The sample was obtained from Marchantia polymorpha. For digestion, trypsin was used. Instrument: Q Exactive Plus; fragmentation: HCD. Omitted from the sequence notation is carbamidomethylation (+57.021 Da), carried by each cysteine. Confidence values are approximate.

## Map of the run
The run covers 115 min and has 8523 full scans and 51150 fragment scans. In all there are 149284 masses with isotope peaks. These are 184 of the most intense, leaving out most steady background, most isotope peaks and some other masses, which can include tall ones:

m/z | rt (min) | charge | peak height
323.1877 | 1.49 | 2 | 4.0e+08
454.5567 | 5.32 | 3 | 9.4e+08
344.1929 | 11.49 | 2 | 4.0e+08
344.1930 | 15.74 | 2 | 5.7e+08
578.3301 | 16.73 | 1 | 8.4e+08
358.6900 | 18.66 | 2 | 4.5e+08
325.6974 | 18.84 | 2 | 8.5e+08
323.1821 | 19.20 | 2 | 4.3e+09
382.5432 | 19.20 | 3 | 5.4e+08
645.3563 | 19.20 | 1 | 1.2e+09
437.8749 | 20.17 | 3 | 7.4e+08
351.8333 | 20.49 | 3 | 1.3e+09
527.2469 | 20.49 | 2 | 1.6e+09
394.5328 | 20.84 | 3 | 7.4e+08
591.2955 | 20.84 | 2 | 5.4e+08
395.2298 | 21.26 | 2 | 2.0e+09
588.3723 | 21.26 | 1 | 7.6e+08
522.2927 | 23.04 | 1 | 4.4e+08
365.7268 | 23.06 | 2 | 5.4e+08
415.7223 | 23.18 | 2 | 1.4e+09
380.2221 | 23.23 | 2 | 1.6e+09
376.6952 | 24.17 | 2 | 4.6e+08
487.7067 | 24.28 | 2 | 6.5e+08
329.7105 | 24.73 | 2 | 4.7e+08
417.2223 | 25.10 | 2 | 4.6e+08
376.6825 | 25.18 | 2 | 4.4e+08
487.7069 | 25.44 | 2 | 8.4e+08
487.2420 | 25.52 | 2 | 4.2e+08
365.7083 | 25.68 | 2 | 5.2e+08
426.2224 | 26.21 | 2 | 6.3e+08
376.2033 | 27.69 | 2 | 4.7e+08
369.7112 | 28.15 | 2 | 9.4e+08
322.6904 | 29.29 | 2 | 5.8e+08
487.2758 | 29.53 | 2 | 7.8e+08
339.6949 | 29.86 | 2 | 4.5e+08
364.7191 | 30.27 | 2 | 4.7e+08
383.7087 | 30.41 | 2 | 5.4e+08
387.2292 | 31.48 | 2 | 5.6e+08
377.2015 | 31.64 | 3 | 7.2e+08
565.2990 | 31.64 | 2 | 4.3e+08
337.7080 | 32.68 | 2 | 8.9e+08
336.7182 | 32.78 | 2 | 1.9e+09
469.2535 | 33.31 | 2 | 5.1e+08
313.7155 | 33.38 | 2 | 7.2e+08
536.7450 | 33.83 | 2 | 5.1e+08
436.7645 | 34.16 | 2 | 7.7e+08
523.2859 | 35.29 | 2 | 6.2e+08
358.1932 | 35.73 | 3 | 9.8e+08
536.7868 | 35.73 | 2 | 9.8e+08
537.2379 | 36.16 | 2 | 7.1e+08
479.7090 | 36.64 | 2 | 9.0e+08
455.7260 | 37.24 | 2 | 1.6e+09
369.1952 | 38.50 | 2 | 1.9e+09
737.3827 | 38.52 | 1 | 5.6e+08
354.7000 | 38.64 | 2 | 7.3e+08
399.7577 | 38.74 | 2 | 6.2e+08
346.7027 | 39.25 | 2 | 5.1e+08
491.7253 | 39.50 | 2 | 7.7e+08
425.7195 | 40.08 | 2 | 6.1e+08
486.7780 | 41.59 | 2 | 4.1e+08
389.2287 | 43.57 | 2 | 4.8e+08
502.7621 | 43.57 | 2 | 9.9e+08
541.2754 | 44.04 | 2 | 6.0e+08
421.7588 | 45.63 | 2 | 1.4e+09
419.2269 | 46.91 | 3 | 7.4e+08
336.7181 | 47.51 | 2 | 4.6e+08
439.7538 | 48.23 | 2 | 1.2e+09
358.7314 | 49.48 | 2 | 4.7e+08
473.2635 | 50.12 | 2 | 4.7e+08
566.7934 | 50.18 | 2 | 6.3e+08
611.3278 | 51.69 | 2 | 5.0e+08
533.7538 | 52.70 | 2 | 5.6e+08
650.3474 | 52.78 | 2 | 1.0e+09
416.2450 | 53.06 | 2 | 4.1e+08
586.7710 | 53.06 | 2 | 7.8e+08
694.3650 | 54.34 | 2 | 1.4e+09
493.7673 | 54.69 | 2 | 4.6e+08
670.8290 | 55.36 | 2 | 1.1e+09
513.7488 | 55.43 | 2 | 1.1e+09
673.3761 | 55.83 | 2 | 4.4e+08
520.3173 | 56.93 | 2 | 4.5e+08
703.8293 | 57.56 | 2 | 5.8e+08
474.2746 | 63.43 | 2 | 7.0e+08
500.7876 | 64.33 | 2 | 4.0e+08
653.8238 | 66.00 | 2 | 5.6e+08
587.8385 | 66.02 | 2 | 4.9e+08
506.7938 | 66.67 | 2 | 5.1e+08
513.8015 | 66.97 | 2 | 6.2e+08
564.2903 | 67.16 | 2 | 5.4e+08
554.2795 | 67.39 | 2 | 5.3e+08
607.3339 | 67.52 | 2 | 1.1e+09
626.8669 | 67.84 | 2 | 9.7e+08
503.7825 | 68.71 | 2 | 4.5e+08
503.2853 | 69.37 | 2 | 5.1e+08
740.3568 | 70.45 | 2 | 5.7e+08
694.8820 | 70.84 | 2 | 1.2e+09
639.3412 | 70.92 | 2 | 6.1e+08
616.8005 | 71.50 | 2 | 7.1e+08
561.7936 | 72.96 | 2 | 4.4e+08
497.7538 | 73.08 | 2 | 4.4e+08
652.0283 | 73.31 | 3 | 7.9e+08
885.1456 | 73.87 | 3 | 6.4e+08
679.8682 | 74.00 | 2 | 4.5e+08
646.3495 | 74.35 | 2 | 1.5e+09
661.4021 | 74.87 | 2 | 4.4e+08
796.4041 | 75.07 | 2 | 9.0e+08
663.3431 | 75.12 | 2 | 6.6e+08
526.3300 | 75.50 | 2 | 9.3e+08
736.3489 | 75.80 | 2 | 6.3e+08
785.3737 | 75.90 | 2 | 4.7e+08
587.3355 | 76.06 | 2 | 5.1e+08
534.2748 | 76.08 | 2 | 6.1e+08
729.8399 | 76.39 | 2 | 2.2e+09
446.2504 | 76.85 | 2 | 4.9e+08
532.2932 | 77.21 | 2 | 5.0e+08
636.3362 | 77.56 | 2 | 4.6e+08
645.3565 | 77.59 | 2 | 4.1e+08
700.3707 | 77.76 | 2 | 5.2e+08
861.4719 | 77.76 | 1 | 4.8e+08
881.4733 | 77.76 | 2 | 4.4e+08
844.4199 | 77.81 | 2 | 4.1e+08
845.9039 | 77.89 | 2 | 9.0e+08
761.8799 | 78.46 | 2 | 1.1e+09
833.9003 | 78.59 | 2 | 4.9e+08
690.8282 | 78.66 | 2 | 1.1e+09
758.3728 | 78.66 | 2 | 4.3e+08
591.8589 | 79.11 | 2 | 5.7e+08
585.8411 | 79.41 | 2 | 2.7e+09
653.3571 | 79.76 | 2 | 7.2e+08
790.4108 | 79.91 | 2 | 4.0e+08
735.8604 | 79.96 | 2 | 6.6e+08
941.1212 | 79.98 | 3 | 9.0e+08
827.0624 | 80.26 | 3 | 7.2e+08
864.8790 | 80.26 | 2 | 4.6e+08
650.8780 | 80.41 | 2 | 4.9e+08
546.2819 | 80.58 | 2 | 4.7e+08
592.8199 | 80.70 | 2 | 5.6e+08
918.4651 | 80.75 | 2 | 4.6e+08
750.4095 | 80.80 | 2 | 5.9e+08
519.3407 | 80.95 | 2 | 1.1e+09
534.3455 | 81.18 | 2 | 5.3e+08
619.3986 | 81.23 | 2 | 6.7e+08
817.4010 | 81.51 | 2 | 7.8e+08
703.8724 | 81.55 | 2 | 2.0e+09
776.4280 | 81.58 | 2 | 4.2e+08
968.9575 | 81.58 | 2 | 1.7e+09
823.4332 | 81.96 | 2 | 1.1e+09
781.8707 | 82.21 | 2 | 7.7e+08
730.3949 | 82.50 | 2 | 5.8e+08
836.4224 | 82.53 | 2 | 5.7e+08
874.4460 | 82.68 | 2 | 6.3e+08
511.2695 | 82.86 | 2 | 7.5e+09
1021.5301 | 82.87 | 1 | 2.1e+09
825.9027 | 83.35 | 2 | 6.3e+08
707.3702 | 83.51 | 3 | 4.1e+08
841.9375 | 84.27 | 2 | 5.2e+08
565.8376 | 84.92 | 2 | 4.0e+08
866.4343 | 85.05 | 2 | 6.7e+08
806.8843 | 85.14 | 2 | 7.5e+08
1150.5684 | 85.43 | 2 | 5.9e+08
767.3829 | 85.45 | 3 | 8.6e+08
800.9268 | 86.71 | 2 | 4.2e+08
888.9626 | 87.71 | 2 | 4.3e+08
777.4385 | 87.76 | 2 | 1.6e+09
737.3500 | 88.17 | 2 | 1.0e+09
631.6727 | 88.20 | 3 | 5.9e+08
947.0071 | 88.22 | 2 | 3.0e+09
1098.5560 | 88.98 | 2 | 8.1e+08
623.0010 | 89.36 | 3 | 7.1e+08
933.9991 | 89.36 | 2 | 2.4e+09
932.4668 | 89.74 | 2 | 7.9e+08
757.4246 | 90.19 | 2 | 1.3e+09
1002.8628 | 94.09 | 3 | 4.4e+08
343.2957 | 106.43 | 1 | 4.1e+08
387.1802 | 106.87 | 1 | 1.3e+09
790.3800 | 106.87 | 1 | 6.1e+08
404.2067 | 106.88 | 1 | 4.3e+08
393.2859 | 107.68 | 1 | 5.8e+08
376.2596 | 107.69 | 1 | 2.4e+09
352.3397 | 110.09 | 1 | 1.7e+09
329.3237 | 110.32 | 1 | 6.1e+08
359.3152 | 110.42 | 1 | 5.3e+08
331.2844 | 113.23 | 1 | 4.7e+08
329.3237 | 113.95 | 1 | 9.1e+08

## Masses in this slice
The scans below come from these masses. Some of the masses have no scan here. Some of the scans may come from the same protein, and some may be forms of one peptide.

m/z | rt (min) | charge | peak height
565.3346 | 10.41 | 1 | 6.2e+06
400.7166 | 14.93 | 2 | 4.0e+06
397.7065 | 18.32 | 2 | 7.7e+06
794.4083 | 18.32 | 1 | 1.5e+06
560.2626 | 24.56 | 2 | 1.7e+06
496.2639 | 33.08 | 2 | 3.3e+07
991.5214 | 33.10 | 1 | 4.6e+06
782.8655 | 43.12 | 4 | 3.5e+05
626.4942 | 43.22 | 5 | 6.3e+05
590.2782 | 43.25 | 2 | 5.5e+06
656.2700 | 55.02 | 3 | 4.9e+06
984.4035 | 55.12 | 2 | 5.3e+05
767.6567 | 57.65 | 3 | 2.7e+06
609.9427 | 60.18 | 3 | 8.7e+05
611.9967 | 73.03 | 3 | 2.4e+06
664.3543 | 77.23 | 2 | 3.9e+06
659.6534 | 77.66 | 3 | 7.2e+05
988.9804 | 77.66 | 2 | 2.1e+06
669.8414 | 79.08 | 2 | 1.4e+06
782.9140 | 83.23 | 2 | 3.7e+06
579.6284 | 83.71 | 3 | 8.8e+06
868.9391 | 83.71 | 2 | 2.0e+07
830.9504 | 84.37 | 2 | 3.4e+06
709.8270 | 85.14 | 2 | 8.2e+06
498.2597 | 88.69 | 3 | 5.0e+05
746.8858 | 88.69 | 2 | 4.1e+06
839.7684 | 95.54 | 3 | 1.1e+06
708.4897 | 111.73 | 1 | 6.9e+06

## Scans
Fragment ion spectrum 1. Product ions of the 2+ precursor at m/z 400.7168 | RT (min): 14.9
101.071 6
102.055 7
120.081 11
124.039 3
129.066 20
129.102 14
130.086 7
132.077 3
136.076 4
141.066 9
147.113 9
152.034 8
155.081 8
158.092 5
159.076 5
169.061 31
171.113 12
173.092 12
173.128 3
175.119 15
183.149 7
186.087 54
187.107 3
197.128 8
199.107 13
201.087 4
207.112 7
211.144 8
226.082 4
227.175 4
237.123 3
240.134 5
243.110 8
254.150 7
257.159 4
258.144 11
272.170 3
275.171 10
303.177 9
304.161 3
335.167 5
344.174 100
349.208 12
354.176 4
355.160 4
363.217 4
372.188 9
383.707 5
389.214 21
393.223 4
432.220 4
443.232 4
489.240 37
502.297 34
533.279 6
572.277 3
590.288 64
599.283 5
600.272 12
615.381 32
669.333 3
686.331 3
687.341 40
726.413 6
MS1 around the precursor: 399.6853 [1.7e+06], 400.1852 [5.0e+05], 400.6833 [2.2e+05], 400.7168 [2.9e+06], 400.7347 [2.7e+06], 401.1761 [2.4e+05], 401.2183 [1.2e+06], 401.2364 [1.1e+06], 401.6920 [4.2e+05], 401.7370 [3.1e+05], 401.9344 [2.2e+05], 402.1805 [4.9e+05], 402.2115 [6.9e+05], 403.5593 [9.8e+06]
Peak assignments: 175.119 [y1 +R], 303.177 [y3 +GA], 432.220 [y4 +E], 489.240 [y5 +G], 590.288 [y6 +T], 687.341 [y7 +P], 344.174 [y7²⁺], 211.144 [b2 +IP], 158.092 [y1-NH3], 572.277 [y6-H2O], 669.333 [y7-H2O], 335.167 [y7-H2O²⁺], 183.149 [a2], 102.055 [imm(E)]
Best candidate: IPTGEGAR, probability 0.95
Source protein: Methyltransferase (AXG93_3569s1100, A0A176WJV7)

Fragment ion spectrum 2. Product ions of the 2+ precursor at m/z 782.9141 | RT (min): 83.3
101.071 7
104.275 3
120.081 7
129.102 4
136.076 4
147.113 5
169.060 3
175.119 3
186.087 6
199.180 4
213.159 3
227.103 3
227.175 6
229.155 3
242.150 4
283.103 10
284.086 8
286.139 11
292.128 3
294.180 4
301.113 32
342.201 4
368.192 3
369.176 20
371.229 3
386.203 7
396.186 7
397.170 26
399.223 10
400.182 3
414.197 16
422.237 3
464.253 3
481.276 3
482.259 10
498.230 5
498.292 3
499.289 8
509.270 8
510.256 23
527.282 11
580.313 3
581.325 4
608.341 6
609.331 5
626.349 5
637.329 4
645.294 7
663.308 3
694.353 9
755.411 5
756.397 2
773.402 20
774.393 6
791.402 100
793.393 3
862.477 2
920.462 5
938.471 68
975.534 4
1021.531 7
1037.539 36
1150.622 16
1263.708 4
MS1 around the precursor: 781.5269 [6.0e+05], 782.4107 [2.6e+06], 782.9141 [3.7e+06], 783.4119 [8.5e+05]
Peak assignments: 147.113 [y1 +K], 294.180 [y2 +F], 422.237 [y3 +Q], 580.313 [y5 +GT], 637.329 [y6 +G], 694.353 [y7 +G], 791.402 [y8 +P], 938.471 [y9 +F], 1037.539 [y10 +V], 1150.622 [y11 +L], 1263.708 [y12 +L], 186.087 [b2 +QG], 301.113 [b3 +D], 414.197 [b4 +L], 527.282 [b5 +L], 626.349 [b6 +V], 129.102 [y1-H2O], 920.462 [y9-H2O], 169.060 [b2-NH3], 283.103 [b3-H2O], 284.086 [b3-NH3], 396.186 [b4-H2O], 397.170 [b4-NH3], 509.270 [b5-H2O], 510.256 [b5-NH3], 608.341 [b6-H2O], 755.411 [b7-H2O], 756.397 [b7-NH3], 101.071 [a1], 386.203 [a4], 499.289 [a5], 773.402 [parent-H2O²⁺], 199.180 [int. LL-CO], 213.159 [int. LV], 227.175 [int. LL], 286.139 [int. GDL], 342.201 [int. DLL], 399.223 [int. GDLL], 498.230 [int. PGGGTQ], 120.081 [imm(F)]
Best candidate: QGDLLVFPGGGTQFK with an M+1 precursor, probability 0.99
Source protein: Methyltransferase (AXG93_3569s1100, A0A176WJV7)

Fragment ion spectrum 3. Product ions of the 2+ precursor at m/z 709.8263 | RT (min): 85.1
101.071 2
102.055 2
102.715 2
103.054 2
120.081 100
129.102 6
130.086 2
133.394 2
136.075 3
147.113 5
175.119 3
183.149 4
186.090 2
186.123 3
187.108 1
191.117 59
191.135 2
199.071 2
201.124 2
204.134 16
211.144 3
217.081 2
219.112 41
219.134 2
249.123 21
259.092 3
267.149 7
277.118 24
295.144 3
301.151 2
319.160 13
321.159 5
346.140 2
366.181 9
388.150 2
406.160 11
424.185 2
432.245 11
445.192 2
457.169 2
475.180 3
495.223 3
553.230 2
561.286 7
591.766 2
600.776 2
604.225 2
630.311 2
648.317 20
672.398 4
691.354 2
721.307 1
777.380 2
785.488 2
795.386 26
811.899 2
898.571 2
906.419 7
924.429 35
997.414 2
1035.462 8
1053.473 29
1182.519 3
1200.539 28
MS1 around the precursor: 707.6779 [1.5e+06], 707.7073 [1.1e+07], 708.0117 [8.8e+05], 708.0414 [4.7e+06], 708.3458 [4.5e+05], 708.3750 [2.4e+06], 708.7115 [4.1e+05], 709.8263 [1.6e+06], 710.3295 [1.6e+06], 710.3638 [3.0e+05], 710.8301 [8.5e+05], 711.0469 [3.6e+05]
Peak assignments: 147.113 [y1 +K], 204.134 [y2 +G], 319.160 [y3 +D], 432.245 [y4 +L], 561.286 [y5 +E], 648.317 [y6 +S], 795.386 [y7 +F], 924.429 [y8 +E], 1053.473 [y9 +E], 1200.539 [y10 +F], 600.776 [y10²⁺], 219.112 [b2 +AF], 366.181 [b3 +F], 495.223 [b4 +E], 129.102 [y1-H2O], 130.086 [y1-NH3], 186.123 [y2-H2O], 187.108 [y2-NH3], 301.151 [y3-H2O], 630.311 [y6-H2O], 777.380 [y7-H2O], 906.419 [y8-H2O], 1035.462 [y9-H2O], 1182.519 [y10-H2O], 591.766 [y10-H2O²⁺], 191.117 [a2], 199.071 [int. SE-H2O], 217.081 [int. SE], 249.123 [int. FE-CO], 259.092 [int. EE], 267.149 [int. FF-CO], 277.118 [int. FE], 295.144 [int. FF], 388.150 [int. FEE-H2O], 406.160 [int. FEE], 424.185 [int. FFE], 445.192 [int. SELD], 553.230 [int. FFEE], 102.055 [imm(E)], 120.081 [imm(F)]
Best candidate: AFFEEFSELDGK, probability 0.99
Source protein: Aspartyl aminopeptidase (AXG93_1712s1670, A0A176VZ18)

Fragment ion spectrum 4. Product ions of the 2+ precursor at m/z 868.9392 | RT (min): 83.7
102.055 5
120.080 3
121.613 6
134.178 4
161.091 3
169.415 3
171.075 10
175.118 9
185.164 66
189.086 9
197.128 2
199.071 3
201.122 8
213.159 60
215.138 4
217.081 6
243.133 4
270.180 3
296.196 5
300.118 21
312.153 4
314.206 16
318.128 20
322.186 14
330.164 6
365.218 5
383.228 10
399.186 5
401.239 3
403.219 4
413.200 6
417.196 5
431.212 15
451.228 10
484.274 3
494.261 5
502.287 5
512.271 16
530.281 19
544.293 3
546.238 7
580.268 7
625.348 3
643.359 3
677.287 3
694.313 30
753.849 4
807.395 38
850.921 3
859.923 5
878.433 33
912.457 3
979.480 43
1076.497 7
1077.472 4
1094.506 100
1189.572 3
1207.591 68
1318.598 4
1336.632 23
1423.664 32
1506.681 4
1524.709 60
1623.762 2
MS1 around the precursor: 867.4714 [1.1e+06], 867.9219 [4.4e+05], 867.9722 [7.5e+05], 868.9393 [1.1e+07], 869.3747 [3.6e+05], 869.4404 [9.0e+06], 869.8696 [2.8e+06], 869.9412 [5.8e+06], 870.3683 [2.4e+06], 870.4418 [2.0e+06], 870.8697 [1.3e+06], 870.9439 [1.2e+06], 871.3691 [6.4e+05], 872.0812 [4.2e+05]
Peak assignments: 175.118 [y1 +R], 322.186 [y2 +F], 451.228 [y3 +E], 580.268 [y4 +E], 694.313 [y5 +N], 807.395 [y6 +L], 878.433 [y7 +A], 979.480 [y8 +T], 1094.506 [y9 +D], 1207.591 [y10 +I], 1336.632 [y11 +E], 1423.664 [y12 +S], 1524.709 [y13 +T], 213.159 [b2 +IV], 314.206 [b3 +T], 401.239 [b4 +S], 530.281 [b5 +E], 643.359 [b6 +I], 677.287 [y5-NH3], 1076.497 [y9-H2O], 1077.472 [y9-NH3], 1189.572 [y10-H2O], 753.849 [y13-H2O²⁺], 296.196 [b3-H2O], 383.228 [b4-H2O], 512.271 [b5-H2O], 625.348 [b6-H2O], 912.457 [b9-H2O], 185.164 [a2], 502.287 [a5], 859.923 [parent-H2O²⁺], 161.091 [int. TS-CO], 171.075 [int. TS-H2O], 189.086 [int. TS], 199.071 [int. SE-H2O], 201.122 [int. VT], 215.138 [int. EI-CO], 217.081 [int. SE], 243.133 [int. EI], 300.118 [int. TSE-H2O], 312.153 [int. SEI-H2O], 318.128 [int. TSE], 330.164 [int. SEI], 417.196 [int. VTSE], 431.212 [int. TSEI], 102.055 [imm(E)], 120.080 [imm(F)]
Best candidate: IVTSEIDTALNEEFR, probability 0.99
Source protein: Uridine kinase (AXG93_939s1120, A0A176VNQ6)

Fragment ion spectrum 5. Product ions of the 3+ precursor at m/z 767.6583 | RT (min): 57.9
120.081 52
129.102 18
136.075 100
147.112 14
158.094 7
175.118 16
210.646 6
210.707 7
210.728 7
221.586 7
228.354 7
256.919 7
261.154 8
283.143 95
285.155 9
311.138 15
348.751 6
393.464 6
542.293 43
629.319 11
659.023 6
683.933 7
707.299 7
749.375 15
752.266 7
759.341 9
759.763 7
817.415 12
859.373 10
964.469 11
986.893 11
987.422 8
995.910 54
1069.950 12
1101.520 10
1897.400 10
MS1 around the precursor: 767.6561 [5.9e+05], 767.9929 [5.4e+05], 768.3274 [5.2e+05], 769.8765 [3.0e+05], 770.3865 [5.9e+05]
Peak assignments: 147.112 [y1 +K], 261.154 [y2 +N], 542.293 [y5 +PPS], 629.319 [y6 +S], 817.415 [y8 +ST], 964.469 [y9 +F], 1101.520 [y10 +H], 859.373 [y15²⁺], 995.910 [y18²⁺ +GTD], 311.138 [b2 +YF], 129.102 [y1-H2O], 986.893 [y18-H2O²⁺], 283.143 [a2], 120.081 [imm(F)], 136.075 [imm(Y)]
Best candidate: YFGTDDDEQEHFSTSPPSNK, probability 0.90
Source protein: Uridine kinase (AXG93_939s1120, A0A176VNQ6)

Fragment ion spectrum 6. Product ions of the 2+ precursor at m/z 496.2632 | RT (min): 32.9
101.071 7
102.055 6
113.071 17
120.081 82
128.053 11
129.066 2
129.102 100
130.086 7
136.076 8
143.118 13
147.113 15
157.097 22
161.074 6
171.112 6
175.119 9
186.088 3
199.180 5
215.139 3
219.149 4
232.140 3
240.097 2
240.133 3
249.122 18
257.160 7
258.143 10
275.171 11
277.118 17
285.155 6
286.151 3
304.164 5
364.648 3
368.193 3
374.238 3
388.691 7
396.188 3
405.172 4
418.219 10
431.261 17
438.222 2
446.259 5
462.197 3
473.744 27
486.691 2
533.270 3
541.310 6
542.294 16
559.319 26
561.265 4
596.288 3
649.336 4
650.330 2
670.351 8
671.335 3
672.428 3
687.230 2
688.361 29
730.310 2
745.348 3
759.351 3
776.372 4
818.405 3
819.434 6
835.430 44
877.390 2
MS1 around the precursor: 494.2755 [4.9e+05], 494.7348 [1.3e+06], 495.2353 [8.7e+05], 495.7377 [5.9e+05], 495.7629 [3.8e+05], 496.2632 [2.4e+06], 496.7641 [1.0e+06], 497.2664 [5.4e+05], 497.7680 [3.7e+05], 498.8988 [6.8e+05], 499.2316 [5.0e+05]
Peak assignments: 147.113 [y1 +K], 275.171 [y2 +Q], 374.238 [y3 +V], 431.261 [y4 +G], 559.319 [y5 +Q], 688.361 [y6 +E], 835.430 [y7 +F], 418.219 [y7²⁺], 157.097 [b2 +GV], 304.164 [b3 +F], 561.265 [b5 +EQ], 130.086 [y1-NH3], 257.160 [y2-H2O], 258.143 [y2-NH3], 542.294 [y5-NH3], 670.351 [y6-H2O], 671.335 [y6-NH3], 818.405 [y7-NH3], 129.102 [a2], 533.270 [a5], 186.088 [int. QG], 249.122 [int. FE-CO], 277.118 [int. FE], 285.155 [int. QGV], 462.197 [int. FEQG], 101.071 [imm(Q)], 102.055 [imm(E)], 120.081 [imm(F)]
Best candidate: GVFEQGVQK, probability 0.99
Source protein: Aspartyl aminopeptidase (AXG93_1712s1670, A0A176VZ18)

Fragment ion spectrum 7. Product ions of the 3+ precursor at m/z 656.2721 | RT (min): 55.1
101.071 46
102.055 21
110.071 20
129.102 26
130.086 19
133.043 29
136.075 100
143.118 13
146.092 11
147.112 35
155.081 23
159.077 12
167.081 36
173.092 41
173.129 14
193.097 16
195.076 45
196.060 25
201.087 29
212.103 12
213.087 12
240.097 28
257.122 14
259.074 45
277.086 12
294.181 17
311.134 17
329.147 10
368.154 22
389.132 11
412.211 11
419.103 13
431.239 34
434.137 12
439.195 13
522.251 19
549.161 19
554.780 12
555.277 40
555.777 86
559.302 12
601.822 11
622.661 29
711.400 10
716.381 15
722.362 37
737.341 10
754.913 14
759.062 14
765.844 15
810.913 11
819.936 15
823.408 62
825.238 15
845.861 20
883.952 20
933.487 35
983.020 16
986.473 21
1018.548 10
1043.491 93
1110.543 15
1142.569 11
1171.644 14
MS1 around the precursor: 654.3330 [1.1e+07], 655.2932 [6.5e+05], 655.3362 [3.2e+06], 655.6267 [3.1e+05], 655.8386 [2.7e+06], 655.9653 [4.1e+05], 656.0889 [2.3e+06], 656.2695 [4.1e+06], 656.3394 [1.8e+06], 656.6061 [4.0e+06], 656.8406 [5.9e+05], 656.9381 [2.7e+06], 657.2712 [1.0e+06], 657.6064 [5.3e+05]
Peak assignments: 147.112 [y1 +K], 294.181 [y2 +F], 431.239 [y3 +H], 559.302 [y4 +Q], 722.362 [y5 +Y], 823.408 [y6 +T], 412.211 [y6²⁺], 986.473 [y7 +Y], 1043.491 [y8 +G], 522.251 [y8²⁺], 1142.569 [y9 +V], 737.341 [y12²⁺ +TDD], 765.844 [y13²⁺ +G], 845.861 [y14²⁺ +C], 277.086 [b2 +EM(ox)], 825.238 [b7], 129.102 [y1-H2O], 130.086 [y1-NH3], 213.087 [b2-CH4SO], 259.074 [b2-H2O], 419.103 [b3-H2O], 102.055 [a1], 159.077 [int. GT], 389.132 [int. GTDD], 101.071 [imm(Q)], 110.071 [imm(H)], 133.043 [imm(C(cam))], 136.075 [imm(Y)]
Best candidate: EM(ox)CGTDDVGYTYQHFK, probability 0.99
Source protein: Aspartyl aminopeptidase (AXG93_1712s1670, A0A176VZ18)

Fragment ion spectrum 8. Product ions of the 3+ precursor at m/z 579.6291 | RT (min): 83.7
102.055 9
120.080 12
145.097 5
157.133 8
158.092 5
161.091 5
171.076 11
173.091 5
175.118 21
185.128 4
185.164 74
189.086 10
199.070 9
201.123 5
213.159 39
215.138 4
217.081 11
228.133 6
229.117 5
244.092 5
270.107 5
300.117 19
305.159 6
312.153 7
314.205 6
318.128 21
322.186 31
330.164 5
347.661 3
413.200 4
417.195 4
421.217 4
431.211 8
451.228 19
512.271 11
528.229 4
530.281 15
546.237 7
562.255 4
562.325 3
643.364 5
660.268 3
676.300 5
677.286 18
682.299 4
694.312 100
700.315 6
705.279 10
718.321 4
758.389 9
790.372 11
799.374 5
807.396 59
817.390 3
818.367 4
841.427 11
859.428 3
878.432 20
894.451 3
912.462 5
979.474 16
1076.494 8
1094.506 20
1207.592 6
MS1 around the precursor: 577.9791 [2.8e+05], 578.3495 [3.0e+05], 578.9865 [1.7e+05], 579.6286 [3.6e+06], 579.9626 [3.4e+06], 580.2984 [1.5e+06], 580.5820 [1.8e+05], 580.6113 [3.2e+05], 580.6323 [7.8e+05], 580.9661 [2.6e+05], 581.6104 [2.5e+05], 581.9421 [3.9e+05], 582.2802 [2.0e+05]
The same neutral mass as scan 4, at another charge and at about the same time. The peaks in common include scan 4's y2, y3, y5, y6, y7, y8, y9 and y10.
Peak assignments: 175.118 [y1 +R], 322.186 [y2 +F], 451.228 [y3 +E], 694.312 [y5 +NE], 347.661 [y5²⁺], 807.396 [y6 +L], 878.432 [y7 +A], 979.474 [y8 +T], 1094.506 [y9 +D], 1207.592 [y10 +I], 213.159 [b2 +IV], 314.205 [b3 +T], 530.281 [b5 +SE], 643.364 [b6 +I], 758.389 [b7 +D], 158.092 [y1-NH3], 305.159 [y2-NH3], 562.255 [y4-H2O], 676.300 [y5-H2O], 677.286 [y5-NH3], 790.372 [y6-NH3], 431.211 [y7-NH3²⁺], 1076.494 [y9-H2O], 512.271 [b5-H2O], 841.427 [b8-H2O], 912.462 [b9-H2O], 185.164 [a2], 145.097 [int. TA-CO], 157.133 [int. AL-CO], 161.091 [int. TS-CO], 171.076 [int. TS-H2O], 173.091 [int. TA], 185.128 [int. AL], 189.086 [int. TS], 199.070 [int. SE-H2O], 201.123 [int. VT], 217.081 [int. SE], 228.133 [int. LN], 229.117 [int. ID], 244.092 [int. NE], 300.117 [int. TSE-H2O], 312.153 [int. SEI-H2O], 318.128 [int. TSE], 330.164 [int. SEI], 417.195 [int. VTSE], 102.055 [imm(E)], 120.080 [imm(F)]
Best candidate: IVTSEIDTALNEEFR, probability 0.99
Source protein: Uridine kinase (AXG93_939s1120, A0A176VNQ6)

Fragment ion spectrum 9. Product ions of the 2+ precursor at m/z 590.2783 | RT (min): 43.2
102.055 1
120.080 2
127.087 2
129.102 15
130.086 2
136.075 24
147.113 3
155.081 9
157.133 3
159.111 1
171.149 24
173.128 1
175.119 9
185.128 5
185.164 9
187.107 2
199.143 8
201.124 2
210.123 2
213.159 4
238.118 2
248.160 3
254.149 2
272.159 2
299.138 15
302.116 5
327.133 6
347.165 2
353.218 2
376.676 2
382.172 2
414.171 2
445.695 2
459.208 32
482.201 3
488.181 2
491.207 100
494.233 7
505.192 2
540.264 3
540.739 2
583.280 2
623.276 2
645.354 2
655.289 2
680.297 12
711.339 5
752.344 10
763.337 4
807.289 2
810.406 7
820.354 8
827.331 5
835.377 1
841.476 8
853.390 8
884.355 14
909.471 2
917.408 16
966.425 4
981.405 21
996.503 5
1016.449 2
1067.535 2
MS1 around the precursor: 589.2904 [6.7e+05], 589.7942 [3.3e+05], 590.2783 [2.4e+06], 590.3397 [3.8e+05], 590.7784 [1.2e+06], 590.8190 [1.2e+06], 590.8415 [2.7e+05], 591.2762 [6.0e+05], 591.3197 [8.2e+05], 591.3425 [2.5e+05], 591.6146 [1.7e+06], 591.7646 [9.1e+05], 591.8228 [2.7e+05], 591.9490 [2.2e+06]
Peak assignments: 175.119 [y1 +R], 347.165 [y3 +GD], 494.233 [y4 +F], 623.276 [y5 +E], 680.297 [y6 +G], 827.331 [y7 +M(ox)], 414.171 [y7²⁺], 884.355 [y8 +G], 981.405 [y9 +P], 491.207 [y9²⁺], 540.739 [y10²⁺ +V], 199.143 [b2 +VV], 353.218 [b4 +PG], 763.337 [y7-CH4SO], 382.172 [y7-CH4SO²⁺], 820.354 [y8-CH4SO], 917.408 [y9-CH4SO], 459.208 [y9-CH4SO²⁺], 482.201 [y9-H2O²⁺], 171.149 [a2], 127.087 [int. PG-CO], 155.081 [int. PG], 254.149 [int. VPG], 302.116 [int. PGM(ox)], 488.181 [int. PGM(ox)GE], 102.055 [imm(E)], 120.080 [imm(F)]
Best candidate: VVPGM(ox)GEFGDR, probability 0.99
Source protein: Uridine kinase (AXG93_939s1120, A0A176VNQ6)

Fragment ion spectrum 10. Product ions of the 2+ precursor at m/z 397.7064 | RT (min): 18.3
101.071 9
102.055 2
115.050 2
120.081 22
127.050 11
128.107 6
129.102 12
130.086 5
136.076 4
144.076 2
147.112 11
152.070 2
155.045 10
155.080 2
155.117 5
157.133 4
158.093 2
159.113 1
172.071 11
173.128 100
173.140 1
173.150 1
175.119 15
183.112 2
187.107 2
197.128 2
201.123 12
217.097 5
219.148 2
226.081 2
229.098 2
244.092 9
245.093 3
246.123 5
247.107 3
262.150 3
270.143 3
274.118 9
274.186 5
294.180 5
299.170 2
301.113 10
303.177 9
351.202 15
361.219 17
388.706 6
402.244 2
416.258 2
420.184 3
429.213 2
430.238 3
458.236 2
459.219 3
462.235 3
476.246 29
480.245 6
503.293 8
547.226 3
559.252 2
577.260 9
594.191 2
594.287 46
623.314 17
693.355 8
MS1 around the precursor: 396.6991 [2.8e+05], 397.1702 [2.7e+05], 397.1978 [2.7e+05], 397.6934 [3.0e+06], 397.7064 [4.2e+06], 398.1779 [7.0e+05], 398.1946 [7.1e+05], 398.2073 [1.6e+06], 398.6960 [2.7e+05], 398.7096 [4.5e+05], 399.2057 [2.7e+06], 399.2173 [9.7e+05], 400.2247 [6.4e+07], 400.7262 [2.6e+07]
Peak assignments: 147.112 [y1 +K], 294.180 [y2 +F], 351.202 [y3 +G], 480.245 [y4 +E], 594.287 [y5 +N], 693.355 [y6 +V], 201.123 [b2 +TV], 129.102 [y1-H2O], 130.086 [y1-NH3], 462.235 [y4-H2O], 577.260 [y5-NH3], 183.112 [b2-H2O], 173.128 [a2], 226.081 [int. NE-H2O], 244.092 [int. NE], 301.113 [int. NEG], 102.055 [imm(E)], 120.081 [imm(F)]
Best candidate: TVNEGFK, probability 0.99
Source protein: Aspartyl aminopeptidase (AXG93_1712s1670, A0A176VZ18)

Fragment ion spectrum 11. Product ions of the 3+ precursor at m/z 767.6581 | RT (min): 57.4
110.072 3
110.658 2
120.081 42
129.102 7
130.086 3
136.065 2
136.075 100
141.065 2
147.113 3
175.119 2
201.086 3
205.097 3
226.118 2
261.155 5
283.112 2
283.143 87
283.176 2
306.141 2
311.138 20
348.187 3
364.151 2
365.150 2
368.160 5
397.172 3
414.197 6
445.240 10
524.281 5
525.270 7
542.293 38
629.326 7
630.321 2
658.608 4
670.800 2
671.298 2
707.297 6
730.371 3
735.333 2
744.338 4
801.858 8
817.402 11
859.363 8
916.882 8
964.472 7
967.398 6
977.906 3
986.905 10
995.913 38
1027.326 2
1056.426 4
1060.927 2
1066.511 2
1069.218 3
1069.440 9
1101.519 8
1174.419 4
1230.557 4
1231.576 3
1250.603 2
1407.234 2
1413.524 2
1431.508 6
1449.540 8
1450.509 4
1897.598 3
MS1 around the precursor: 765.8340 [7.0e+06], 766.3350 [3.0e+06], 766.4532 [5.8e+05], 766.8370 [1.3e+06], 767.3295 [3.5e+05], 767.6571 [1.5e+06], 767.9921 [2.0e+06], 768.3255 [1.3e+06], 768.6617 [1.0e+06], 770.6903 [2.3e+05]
The same precursor as scan 5. Shared peaks include scan 5's y2, y5, y6, y8, y9, y10, y15²⁺ and y18²⁺.
Peak assignments: 147.113 [y1 +K], 261.155 [y2 +N], 348.187 [y3 +S], 445.240 [y4 +P], 542.293 [y5 +P], 629.326 [y6 +S], 730.371 [y7 +T], 817.402 [y8 +S], 964.472 [y9 +F], 1101.519 [y10 +H], 744.338 [y13²⁺ +EQE], 801.858 [y14²⁺ +D], 859.363 [y15²⁺ +D], 916.882 [y16²⁺ +D], 967.398 [y17²⁺ +T], 995.913 [y18²⁺ +G], 1069.440 [y19²⁺ +F], 311.138 [b2 +YF], 368.160 [b3 +G], 129.102 [y1-H2O], 130.086 [y1-NH3], 524.281 [y5-H2O], 525.270 [y5-NH3], 671.298 [y12-NH3²⁺], 735.333 [y13-H2O²⁺], 986.905 [y18-H2O²⁺], 1060.927 [y19-NH3²⁺], 283.143 [a2], 205.097 [int. FG], 110.072 [imm(H)], 120.081 [imm(F)], 136.075 [imm(Y)]
Best candidate: YFGTDDDEQEHFSTSPPSNK, probability 0.99
Source protein: Uridine kinase (AXG93_939s1120, A0A176VNQ6)

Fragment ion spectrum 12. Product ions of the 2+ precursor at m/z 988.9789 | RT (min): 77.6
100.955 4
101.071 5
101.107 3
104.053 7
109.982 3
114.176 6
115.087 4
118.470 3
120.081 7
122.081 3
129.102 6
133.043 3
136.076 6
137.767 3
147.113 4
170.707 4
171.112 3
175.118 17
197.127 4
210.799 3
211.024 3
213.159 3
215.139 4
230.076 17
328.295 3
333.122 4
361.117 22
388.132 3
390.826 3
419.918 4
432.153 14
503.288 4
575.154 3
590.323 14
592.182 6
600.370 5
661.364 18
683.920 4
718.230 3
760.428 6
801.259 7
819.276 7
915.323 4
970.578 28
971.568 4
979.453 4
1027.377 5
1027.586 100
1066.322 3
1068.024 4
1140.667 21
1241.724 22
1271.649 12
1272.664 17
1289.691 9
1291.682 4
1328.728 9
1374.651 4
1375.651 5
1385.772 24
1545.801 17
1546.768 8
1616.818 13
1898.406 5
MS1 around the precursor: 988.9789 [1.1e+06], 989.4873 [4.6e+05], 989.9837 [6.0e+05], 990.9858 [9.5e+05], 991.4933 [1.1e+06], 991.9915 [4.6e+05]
Peak assignments: 175.118 [y1 +R], 503.288 [y5], 590.323 [y6 +S], 661.364 [y7 +A], 760.428 [y8 +V], 1027.586 [y11 +GPI], 1140.667 [y12 +I], 1241.724 [y13 +T], 1385.772 [y15 +GS], 1545.801 [y16 +C], 230.076 [b2 +ND], 361.117 [b3 +M], 432.153 [b4 +A], 592.182 [b5 +C], 575.154 [b5-NH3], 718.230 [b7-H2O], 819.276 [b8-H2O], 333.122 [a3], 171.112 [int. IG], 197.127 [int. TI-H2O], 213.159 [int. IV], 215.139 [int. TI], 104.053 [imm(M)], 133.043 [imm(C(cam))]
Best candidate: NDMACGSTIGPIVASGTGIR, probability 0.99
Source protein: Aspartyl aminopeptidase (AXG93_1712s1670, A0A176VZ18)

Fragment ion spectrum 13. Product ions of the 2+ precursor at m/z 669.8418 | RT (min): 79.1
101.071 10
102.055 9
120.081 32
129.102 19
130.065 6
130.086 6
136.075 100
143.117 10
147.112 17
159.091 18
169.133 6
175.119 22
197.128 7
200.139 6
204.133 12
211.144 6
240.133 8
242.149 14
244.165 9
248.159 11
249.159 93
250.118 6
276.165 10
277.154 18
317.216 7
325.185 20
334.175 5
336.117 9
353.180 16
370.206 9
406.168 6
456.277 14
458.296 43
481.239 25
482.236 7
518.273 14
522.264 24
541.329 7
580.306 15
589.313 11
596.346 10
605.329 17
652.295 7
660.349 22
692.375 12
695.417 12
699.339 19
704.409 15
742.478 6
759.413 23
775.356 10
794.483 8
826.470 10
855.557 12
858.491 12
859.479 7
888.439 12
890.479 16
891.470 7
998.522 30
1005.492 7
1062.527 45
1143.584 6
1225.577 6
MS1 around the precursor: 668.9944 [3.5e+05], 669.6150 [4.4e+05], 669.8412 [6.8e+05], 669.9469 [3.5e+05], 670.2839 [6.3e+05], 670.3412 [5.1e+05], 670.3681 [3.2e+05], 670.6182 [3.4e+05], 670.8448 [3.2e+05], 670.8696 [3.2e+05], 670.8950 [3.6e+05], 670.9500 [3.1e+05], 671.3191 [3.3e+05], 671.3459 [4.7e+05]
Peak assignments: 147.112 [y1 +K], 248.159 [y2 +T], 458.296 [y4 +PL], 605.329 [y5 +M(ox)], 890.479 [y7 +WV], 1005.492 [y8 +D], 1062.527 [y9 +G], 1225.577 [y10 +Y], 277.154 [b2 +LY], 334.175 [b3 +G], 129.102 [y1-H2O], 130.086 [y1-NH3], 541.329 [y5-CH4SO], 998.522 [y9-CH4SO], 249.159 [a2], 211.144 [int. PL], 336.117 [int. YGD], 136.075 [imm(Y)], 159.091 [imm(W)]
Best candidate: LYGDWVM(ox)PLTK, probability 0.99
Source protein: chorismate mutase (AXG93_2490s1160, A0A176W841)

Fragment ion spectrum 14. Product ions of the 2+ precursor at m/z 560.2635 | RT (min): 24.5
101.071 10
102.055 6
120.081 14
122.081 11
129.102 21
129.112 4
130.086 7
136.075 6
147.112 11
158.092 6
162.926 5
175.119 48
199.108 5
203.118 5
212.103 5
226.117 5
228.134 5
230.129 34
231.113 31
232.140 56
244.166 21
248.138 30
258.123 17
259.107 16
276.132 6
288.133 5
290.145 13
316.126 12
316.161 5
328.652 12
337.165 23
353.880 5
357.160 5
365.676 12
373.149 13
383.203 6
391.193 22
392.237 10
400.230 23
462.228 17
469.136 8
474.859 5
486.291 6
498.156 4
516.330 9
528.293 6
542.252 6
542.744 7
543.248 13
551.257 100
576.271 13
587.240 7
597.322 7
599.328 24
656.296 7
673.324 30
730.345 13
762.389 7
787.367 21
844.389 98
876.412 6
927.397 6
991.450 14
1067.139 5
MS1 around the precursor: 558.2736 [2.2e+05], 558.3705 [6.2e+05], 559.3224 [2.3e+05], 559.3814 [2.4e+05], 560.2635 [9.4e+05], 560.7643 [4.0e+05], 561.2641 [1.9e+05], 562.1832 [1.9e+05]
Peak assignments: 175.119 [y1 +R], 290.145 [y2 +D], 391.193 [y3 +T], 462.228 [y4 +A], 576.271 [y5 +N], 673.324 [y6 +P], 337.165 [y6²⁺], 730.345 [y7 +G], 365.676 [y7²⁺], 787.367 [y8 +G], 844.389 [y9 +G], 991.450 [y10 +F], 276.132 [b2 +QF], 158.092 [y1-NH3], 656.296 [y6-NH3], 328.652 [y6-NH3²⁺], 357.160 [y7-NH3²⁺], 258.123 [b2-H2O], 259.107 [b2-NH3], 316.126 [b3-NH3], 373.149 [b4-NH3], 927.397 [b10-H2O], 101.071 [a1], 248.138 [a2], 551.257 [parent-H2O²⁺], 212.103 [int. PN], 120.081 [imm(F)], 129.112 [imm(R)]
Best candidate: QFGGGPNATDR, probability 0.99
Source protein: Class III HD-Zip protein (Mp_1g24140, A0AAF6ATQ5)

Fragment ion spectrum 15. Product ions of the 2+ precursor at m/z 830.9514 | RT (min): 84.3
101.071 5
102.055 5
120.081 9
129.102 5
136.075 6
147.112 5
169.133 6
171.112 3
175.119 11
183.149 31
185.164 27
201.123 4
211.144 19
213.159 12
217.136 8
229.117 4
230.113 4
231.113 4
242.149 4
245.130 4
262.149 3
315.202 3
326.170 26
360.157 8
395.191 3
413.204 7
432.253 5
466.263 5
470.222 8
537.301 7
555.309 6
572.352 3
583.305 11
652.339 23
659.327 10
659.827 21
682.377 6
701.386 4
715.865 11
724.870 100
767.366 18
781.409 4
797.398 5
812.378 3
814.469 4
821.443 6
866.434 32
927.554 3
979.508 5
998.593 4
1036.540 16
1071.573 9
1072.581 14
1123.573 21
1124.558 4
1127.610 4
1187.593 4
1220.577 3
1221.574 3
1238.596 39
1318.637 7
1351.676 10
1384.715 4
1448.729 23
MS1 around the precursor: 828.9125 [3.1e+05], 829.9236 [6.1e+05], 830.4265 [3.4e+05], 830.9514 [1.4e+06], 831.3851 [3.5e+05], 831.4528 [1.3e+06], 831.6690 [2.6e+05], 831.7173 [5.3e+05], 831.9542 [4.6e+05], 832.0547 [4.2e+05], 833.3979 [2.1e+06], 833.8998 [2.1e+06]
Peak assignments: 175.119 [y1 +R], 262.149 [y2 +S], 432.253 [y4 +GL], 652.339 [y6 +GY], 767.366 [y7 +D], 866.434 [y8 +V], 979.508 [y9 +I], 1036.540 [y10 +G], 1123.573 [y11 +S], 1238.596 [y12 +D], 1351.676 [y13 +L], 1448.729 [y14 +P], 724.870 [y14²⁺], 781.409 [y15²⁺ +I], 213.159 [b2 +VI], 682.377 [b7], 1220.577 [y12-H2O], 1221.574 [y12-NH3], 715.865 [y14-H2O²⁺], 185.164 [a2], 171.112 [int. GI], 183.149 [int. IP-CO], 201.123 [int. LS], 211.144 [int. IP], 229.117 [int. LD], 326.170 [int. PLD], 413.204 [int. PLDS], 470.222 [int. PLDSG], 583.305 [int. PLDSGI], 136.075 [imm(Y)]
Best candidate: VIPLDSGIVDGYGLSR, probability 0.99
Source protein: Class III HD-Zip protein (Mp_1g24140, A0AAF6ATQ5)

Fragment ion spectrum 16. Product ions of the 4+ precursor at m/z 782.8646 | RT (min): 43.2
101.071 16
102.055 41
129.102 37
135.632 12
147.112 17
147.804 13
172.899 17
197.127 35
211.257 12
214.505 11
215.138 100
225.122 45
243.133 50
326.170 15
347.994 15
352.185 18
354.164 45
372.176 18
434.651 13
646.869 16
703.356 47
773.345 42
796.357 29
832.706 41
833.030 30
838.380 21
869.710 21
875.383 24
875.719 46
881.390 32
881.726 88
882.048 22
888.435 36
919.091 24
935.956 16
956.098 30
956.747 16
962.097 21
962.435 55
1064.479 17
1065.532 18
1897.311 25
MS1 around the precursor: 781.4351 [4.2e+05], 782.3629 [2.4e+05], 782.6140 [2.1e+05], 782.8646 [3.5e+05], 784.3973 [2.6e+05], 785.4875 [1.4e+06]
Peak assignments: 147.112 [y1 +K], 703.356 [y6], 352.185 [y6²⁺], 888.435 [y8 +NA], 1064.479 [y20²⁺], 838.380 [y23³⁺ +QEQ], 881.390 [y24³⁺ +E], 919.091 [y25³⁺ +L], 962.097 [y26³⁺ +E], 243.133 [b2 +EL], 372.176 [b3 +E], 962.435 [b17²⁺], 129.102 [y1-H2O], 225.122 [b2-H2O], 354.164 [b3-H2O], 796.357 [b14-H2O²⁺], 102.055 [a1], 215.138 [a2], 101.071 [imm(Q)], 881.726 [y24³⁺ 13C]
Best candidate: ELELEQEQEEHGASKGEESVNAPSDEKK with an M+2 precursor, probability 0.90
Source protein: Calmodulin-binding domain-containing protein (Mp_1g08550, A0AAF6AMZ3)

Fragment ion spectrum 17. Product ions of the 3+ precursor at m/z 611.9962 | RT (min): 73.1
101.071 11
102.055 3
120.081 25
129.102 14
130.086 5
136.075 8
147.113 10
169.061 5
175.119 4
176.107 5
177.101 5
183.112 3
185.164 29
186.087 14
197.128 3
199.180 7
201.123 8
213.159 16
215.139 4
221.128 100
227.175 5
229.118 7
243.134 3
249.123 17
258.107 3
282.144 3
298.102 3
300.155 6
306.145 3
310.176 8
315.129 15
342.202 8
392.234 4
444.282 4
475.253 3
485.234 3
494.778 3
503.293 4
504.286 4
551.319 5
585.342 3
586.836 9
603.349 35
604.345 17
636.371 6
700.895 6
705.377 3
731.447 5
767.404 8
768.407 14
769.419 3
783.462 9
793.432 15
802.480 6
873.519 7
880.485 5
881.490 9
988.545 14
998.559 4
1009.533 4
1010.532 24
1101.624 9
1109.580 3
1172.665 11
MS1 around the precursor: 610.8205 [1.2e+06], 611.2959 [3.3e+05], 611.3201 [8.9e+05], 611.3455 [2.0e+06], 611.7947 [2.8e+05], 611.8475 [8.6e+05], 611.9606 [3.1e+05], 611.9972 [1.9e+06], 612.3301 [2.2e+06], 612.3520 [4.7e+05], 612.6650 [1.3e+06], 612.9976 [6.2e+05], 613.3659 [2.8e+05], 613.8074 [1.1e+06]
Peak assignments: 147.113 [y1 +K], 310.176 [y2 +Y], 603.349 [y5 +PPV], 731.447 [y6 +K], 802.480 [y7 +A], 873.519 [y8 +A], 988.545 [y9 +D], 494.778 [y9²⁺], 1101.624 [y10 +L], 551.319 [y10²⁺], 1172.665 [y11 +A], 586.836 [y11²⁺], 636.371 [y12²⁺ +V], 700.895 [y13²⁺ +E], 793.432 [y15²⁺ +GQ], 249.123 [b2 +TF], 306.145 [b3 +G], 129.102 [y1-H2O], 130.086 [y1-NH3], 221.128 [a2], 186.087 [int. GQ], 197.128 [int. PV], 201.123 [int. EV-CO], 229.118 [int. EV], 258.107 [int. QE], 282.144 [int. EVA-H2O], 300.155 [int. EVA], 315.129 [int. GQE], 101.071 [imm(Q)], 102.055 [imm(E)], 120.081 [imm(F)], 136.075 [imm(Y)]
Best candidate: TFGQEVALDAAKPPVYK, probability 0.99
Source protein: chorismate mutase (AXG93_2490s1160, A0A176W841)

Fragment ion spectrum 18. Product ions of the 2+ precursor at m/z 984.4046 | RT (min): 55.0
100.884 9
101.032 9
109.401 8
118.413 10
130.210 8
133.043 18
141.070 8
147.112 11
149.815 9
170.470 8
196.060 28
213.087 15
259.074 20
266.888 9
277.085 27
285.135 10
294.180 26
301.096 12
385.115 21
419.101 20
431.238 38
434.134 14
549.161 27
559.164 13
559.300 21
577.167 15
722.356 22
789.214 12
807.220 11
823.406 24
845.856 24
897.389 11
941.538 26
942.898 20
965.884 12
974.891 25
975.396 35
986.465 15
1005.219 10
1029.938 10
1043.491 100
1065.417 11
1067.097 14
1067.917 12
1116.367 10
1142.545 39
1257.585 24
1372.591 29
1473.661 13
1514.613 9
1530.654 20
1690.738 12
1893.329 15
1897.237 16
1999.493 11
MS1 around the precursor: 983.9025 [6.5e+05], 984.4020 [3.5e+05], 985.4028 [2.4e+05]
Peak assignments: 147.112 [y1 +K], 294.180 [y2 +F], 431.238 [y3 +H], 559.300 [y4 +Q], 722.356 [y5 +Y], 823.406 [y6 +T], 986.465 [y7 +Y], 1043.491 [y8 +G], 1142.545 [y9 +V], 1257.585 [y10 +D], 1473.661 [y12 +TD], 845.856 [y14²⁺ +CG], 277.085 [b2 +EM(ox)], 213.087 [b2-CH4SO], 259.074 [b2-H2O], 419.101 [b3-H2O], 577.167 [b5-H2O], 807.220 [b7-H2O], 974.891 [parent-H2O²⁺], 285.135 [int. HF], 434.134 [int. CGTD], 133.043 [imm(C(cam))], 975.396 [parent-H2O²⁺ 13C]
Best candidate: EM(ox)CGTDDVGYTYQHFK with an M+1 precursor, probability 0.99
Source protein: Aspartyl aminopeptidase (AXG93_1712s1670, A0A176VZ18)

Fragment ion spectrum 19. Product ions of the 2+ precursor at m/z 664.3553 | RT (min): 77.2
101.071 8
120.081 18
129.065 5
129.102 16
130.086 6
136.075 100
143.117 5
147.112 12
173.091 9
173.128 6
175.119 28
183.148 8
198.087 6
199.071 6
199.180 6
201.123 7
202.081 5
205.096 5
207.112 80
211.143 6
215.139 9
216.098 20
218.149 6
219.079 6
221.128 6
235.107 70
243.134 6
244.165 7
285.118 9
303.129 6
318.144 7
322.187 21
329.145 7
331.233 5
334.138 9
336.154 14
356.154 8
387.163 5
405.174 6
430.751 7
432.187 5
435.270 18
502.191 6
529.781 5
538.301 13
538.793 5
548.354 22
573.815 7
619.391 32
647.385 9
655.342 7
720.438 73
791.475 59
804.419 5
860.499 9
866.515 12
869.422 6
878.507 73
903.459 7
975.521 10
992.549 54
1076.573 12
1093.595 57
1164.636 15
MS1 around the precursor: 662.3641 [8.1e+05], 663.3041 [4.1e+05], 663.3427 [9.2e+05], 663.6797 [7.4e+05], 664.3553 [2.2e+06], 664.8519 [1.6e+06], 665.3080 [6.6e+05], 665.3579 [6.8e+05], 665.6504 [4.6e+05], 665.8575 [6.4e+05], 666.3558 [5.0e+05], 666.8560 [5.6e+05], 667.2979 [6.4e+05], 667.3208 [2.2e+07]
Peak assignments: 175.119 [y1 +R], 322.187 [y2 +F], 435.270 [y3 +I], 548.354 [y4 +L], 619.391 [y5 +A], 720.438 [y6 +T], 791.475 [y7 +A], 878.507 [y8 +S], 992.549 [y9 +N], 1093.595 [y10 +T], 1164.636 [y11 +A], 235.107 [b2 +YA], 336.154 [b3 +T], 860.499 [y8-H2O], 430.751 [y8-H2O²⁺], 975.521 [y9-NH3], 1076.573 [y10-NH3], 538.301 [y10-H2O²⁺], 538.793 [y10-NH3²⁺], 573.815 [y11-H2O²⁺], 318.144 [b3-H2O], 432.187 [b4-H2O], 207.112 [a2], 655.342 [parent-H2O²⁺], 173.091 [int. AT], 198.087 [int. TN-H2O], 202.081 [int. NS], 216.098 [int. TN], 285.118 [int. TNS-H2O], 303.129 [int. TNS], 120.081 [imm(F)], 136.075 [imm(Y)]
Best candidate: YATNSATALIFR, probability 0.99
Source protein: Aspartyl aminopeptidase (AXG93_1712s1670, A0A176VZ18)

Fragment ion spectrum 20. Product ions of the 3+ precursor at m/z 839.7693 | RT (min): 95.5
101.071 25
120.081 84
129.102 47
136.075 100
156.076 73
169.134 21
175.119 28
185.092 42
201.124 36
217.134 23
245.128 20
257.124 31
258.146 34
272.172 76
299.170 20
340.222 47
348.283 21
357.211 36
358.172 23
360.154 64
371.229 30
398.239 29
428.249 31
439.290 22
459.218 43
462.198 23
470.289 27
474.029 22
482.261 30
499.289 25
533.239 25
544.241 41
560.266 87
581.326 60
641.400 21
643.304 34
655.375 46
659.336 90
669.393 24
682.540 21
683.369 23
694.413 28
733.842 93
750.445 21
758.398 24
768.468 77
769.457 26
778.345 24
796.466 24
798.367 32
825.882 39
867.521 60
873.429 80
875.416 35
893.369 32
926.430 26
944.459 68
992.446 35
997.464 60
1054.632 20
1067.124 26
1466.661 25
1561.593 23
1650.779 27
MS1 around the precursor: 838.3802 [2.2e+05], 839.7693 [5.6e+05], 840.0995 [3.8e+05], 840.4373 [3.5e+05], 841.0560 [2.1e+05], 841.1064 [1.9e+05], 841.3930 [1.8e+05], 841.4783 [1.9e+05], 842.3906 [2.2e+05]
Peak assignments: none made
Best candidate: none found

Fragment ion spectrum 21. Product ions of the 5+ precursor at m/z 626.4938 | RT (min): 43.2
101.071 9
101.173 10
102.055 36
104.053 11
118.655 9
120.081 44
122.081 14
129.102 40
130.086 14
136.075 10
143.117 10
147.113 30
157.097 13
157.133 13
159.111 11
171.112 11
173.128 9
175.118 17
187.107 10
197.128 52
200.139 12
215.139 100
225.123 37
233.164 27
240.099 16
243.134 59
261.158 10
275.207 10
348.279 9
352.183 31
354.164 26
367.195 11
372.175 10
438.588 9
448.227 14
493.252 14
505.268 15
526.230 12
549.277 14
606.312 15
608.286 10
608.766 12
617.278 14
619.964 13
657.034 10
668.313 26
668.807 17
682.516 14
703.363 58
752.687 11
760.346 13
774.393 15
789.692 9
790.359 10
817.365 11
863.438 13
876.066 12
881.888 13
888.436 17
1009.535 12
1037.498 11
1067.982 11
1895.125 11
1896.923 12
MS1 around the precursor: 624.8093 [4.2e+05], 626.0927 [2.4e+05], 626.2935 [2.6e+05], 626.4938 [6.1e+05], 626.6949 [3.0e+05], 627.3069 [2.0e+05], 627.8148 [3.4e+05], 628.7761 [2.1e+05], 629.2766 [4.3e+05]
Peak assignments: 147.113 [y1 +K], 275.207 [y2 +K], 606.312 [y5 +SDE], 703.363 [y6 +P], 352.183 [y6²⁺], 774.393 [y7 +A], 888.436 [y8 +N], 752.687 [y21³⁺], 243.134 [b2 +EL], 372.175 [b3 +E], 129.102 [y1-H2O], 130.086 [y1-NH3], 225.123 [b2-H2O], 354.164 [b3-H2O], 102.055 [a1], 215.139 [a2], 101.071 [imm(Q)]
Best candidate: ELELEQEQEEHGASKGEESVNAPSDEKK with an M+2 precursor, probability 0.90
Source protein: Calmodulin-binding domain-containing protein (Mp_1g08550, A0AAF6AMZ3)

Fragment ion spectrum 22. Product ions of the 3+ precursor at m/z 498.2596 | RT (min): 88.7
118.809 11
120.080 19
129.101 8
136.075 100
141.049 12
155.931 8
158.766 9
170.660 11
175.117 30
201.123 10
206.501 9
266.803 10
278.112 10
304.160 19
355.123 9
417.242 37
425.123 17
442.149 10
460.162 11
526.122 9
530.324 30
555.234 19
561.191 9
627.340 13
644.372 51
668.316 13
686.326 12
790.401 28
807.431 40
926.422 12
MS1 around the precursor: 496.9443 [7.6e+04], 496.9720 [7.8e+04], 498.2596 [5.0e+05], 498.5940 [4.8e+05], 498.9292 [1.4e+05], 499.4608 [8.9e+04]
Peak assignments: 175.117 [y1 +R], 304.160 [y2 +E], 417.242 [y3 +L], 530.324 [y4 +L], 644.372 [y5 +N], 807.431 [y6 +Y], 460.162 [b4], 686.326 [b6 +II], 627.340 [y5-NH3], 790.401 [y6-NH3], 355.123 [b3-H2O], 442.149 [b4-H2O], 555.234 [b5-H2O], 668.316 [b6-H2O], 201.123 [int. SI], 278.112 [int. YN], 136.075 [imm(Y)]
Best candidate: QEDSIIYNLLER, probability 0.99
Source protein: chorismate mutase (AXG93_2490s1160, A0A176W841)

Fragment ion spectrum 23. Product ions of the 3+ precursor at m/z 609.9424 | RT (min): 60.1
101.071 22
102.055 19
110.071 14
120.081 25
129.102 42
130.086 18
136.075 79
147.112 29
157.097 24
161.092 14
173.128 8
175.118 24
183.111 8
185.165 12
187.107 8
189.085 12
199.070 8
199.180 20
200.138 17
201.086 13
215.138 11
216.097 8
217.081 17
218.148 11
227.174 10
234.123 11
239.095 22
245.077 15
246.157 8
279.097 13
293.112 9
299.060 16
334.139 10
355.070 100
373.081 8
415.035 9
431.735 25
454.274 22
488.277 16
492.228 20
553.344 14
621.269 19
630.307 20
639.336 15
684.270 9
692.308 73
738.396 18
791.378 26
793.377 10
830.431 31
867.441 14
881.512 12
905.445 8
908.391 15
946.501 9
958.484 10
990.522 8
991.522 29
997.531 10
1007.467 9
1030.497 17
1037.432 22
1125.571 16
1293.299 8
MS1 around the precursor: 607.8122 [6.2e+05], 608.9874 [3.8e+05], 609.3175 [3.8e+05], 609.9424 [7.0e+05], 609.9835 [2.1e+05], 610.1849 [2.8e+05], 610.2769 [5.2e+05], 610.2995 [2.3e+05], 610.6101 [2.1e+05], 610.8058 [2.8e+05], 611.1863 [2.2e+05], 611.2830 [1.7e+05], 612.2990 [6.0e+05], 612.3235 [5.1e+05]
Peak assignments: 147.112 [y1 +K], 492.228 [y4 +SEE], 621.269 [y5 +E], 692.308 [y6 +A], 791.378 [y7 +V], 630.307 [b6], 793.377 [b7 +Y], 908.391 [b8 +D], 1037.432 [b9 +E], 129.102 [y1-H2O], 130.086 [y1-NH3], 102.055 [imm(E)], 136.075 [imm(Y)]
Best candidate: SKAEDVYDEVAESEEK, probability 0.99
Source protein: Methyltransferase (AXG93_3569s1100, A0A176WJV7)

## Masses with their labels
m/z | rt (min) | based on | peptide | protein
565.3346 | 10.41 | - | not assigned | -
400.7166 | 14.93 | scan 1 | IPTGEGAR | Methyltransferase (A0A176WJV7)
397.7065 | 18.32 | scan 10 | TVNEGFK | Aspartyl aminopeptidase (A0A176VZ18)
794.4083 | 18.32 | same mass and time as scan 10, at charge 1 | TVNEGFK | Aspartyl aminopeptidase (A0A176VZ18)
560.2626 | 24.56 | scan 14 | QFGGGPNATDR | Class III HD-Zip protein (A0AAF6ATQ5)
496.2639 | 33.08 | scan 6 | GVFEQGVQK | Aspartyl aminopeptidase (A0A176VZ18)
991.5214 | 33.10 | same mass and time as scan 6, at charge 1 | GVFEQGVQK | Aspartyl aminopeptidase (A0A176VZ18)
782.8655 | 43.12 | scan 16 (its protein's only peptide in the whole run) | ELELEQEQEEHGASKGEESVNAPSDEKK with an M+2 precursor | Calmodulin-binding domain-containing protein (A0AAF6AMZ3) (rests on one peptide)
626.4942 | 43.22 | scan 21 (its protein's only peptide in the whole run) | ELELEQEQEEHGASKGEESVNAPSDEKK with an M+2 precursor | Calmodulin-binding domain-containing protein (A0AAF6AMZ3) (rests on one peptide)
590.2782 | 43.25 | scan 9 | VVPGM(ox)GEFGDR | Uridine kinase (A0A176VNQ6)
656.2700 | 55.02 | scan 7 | EM(ox)CGTDDVGYTYQHFK | Aspartyl aminopeptidase (A0A176VZ18)
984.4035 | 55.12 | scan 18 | EM(ox)CGTDDVGYTYQHFK with an M+1 precursor | Aspartyl aminopeptidase (A0A176VZ18)
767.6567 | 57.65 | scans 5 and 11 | YFGTDDDEQEHFSTSPPSNK | Uridine kinase (A0A176VNQ6)
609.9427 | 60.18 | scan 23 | SKAEDVYDEVAESEEK | Methyltransferase (A0A176WJV7)
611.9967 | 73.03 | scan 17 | TFGQEVALDAAKPPVYK | chorismate mutase (A0A176W841)
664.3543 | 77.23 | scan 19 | YATNSATALIFR | Aspartyl aminopeptidase (A0A176VZ18)
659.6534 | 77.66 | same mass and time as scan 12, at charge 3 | NDMACGSTIGPIVASGTGIR | Aspartyl aminopeptidase (A0A176VZ18)
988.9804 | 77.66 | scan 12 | NDMACGSTIGPIVASGTGIR | Aspartyl aminopeptidase (A0A176VZ18)
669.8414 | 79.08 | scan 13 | LYGDWVM(ox)PLTK | chorismate mutase (A0A176W841)
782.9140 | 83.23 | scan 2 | QGDLLVFPGGGTQFK with an M+1 precursor | Methyltransferase (A0A176WJV7)
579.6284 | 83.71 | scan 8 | IVTSEIDTALNEEFR | Uridine kinase (A0A176VNQ6)
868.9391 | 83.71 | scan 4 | IVTSEIDTALNEEFR | Uridine kinase (A0A176VNQ6)
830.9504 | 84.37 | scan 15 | VIPLDSGIVDGYGLSR | Class III HD-Zip protein (A0AAF6ATQ5)
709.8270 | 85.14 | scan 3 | AFFEEFSELDGK | Aspartyl aminopeptidase (A0A176VZ18)
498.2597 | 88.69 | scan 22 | QEDSIIYNLLER | chorismate mutase (A0A176W841)
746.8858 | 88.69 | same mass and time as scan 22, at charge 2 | QEDSIIYNLLER | chorismate mutase (A0A176W841)
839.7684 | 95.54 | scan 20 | not assigned | -
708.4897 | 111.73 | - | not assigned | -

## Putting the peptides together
- Scans 1, 2 and 23: 3 peptides of Methyltransferase (AXG93_3569s1100, A0A176WJV7). These scans cover residues 55-70, 346-360 and 571-578 of its 783 residues.
- Scans 3, 6, 7, 10, 12, 18 and 19: 6 peptides of Aspartyl aminopeptidase (AXG93_1712s1670, A0A176VZ18). These scans cover residues 301-307, 473-481, 523-534, 551-570 and 586-613 of its 618 residues.
- Scans 4, 5, 8, 9 and 11: 3 peptides of Uridine kinase (AXG93_939s1120, A0A176VNQ6). These scans cover residues 435-480 of its 533 residues.
- Scans 13, 17 and 22: 3 peptides of chorismate mutase (AXG93_2490s1160, A0A176W841). These scans cover residues 107-118, 292-308 and 317-327 of its 340 residues.
- Scans 14 and 15: 2 peptides of Class III HD-Zip protein (Mp_1g24140, A0AAF6ATQ5). These scans cover residues 438-448 and 594-609 of its 849 residues.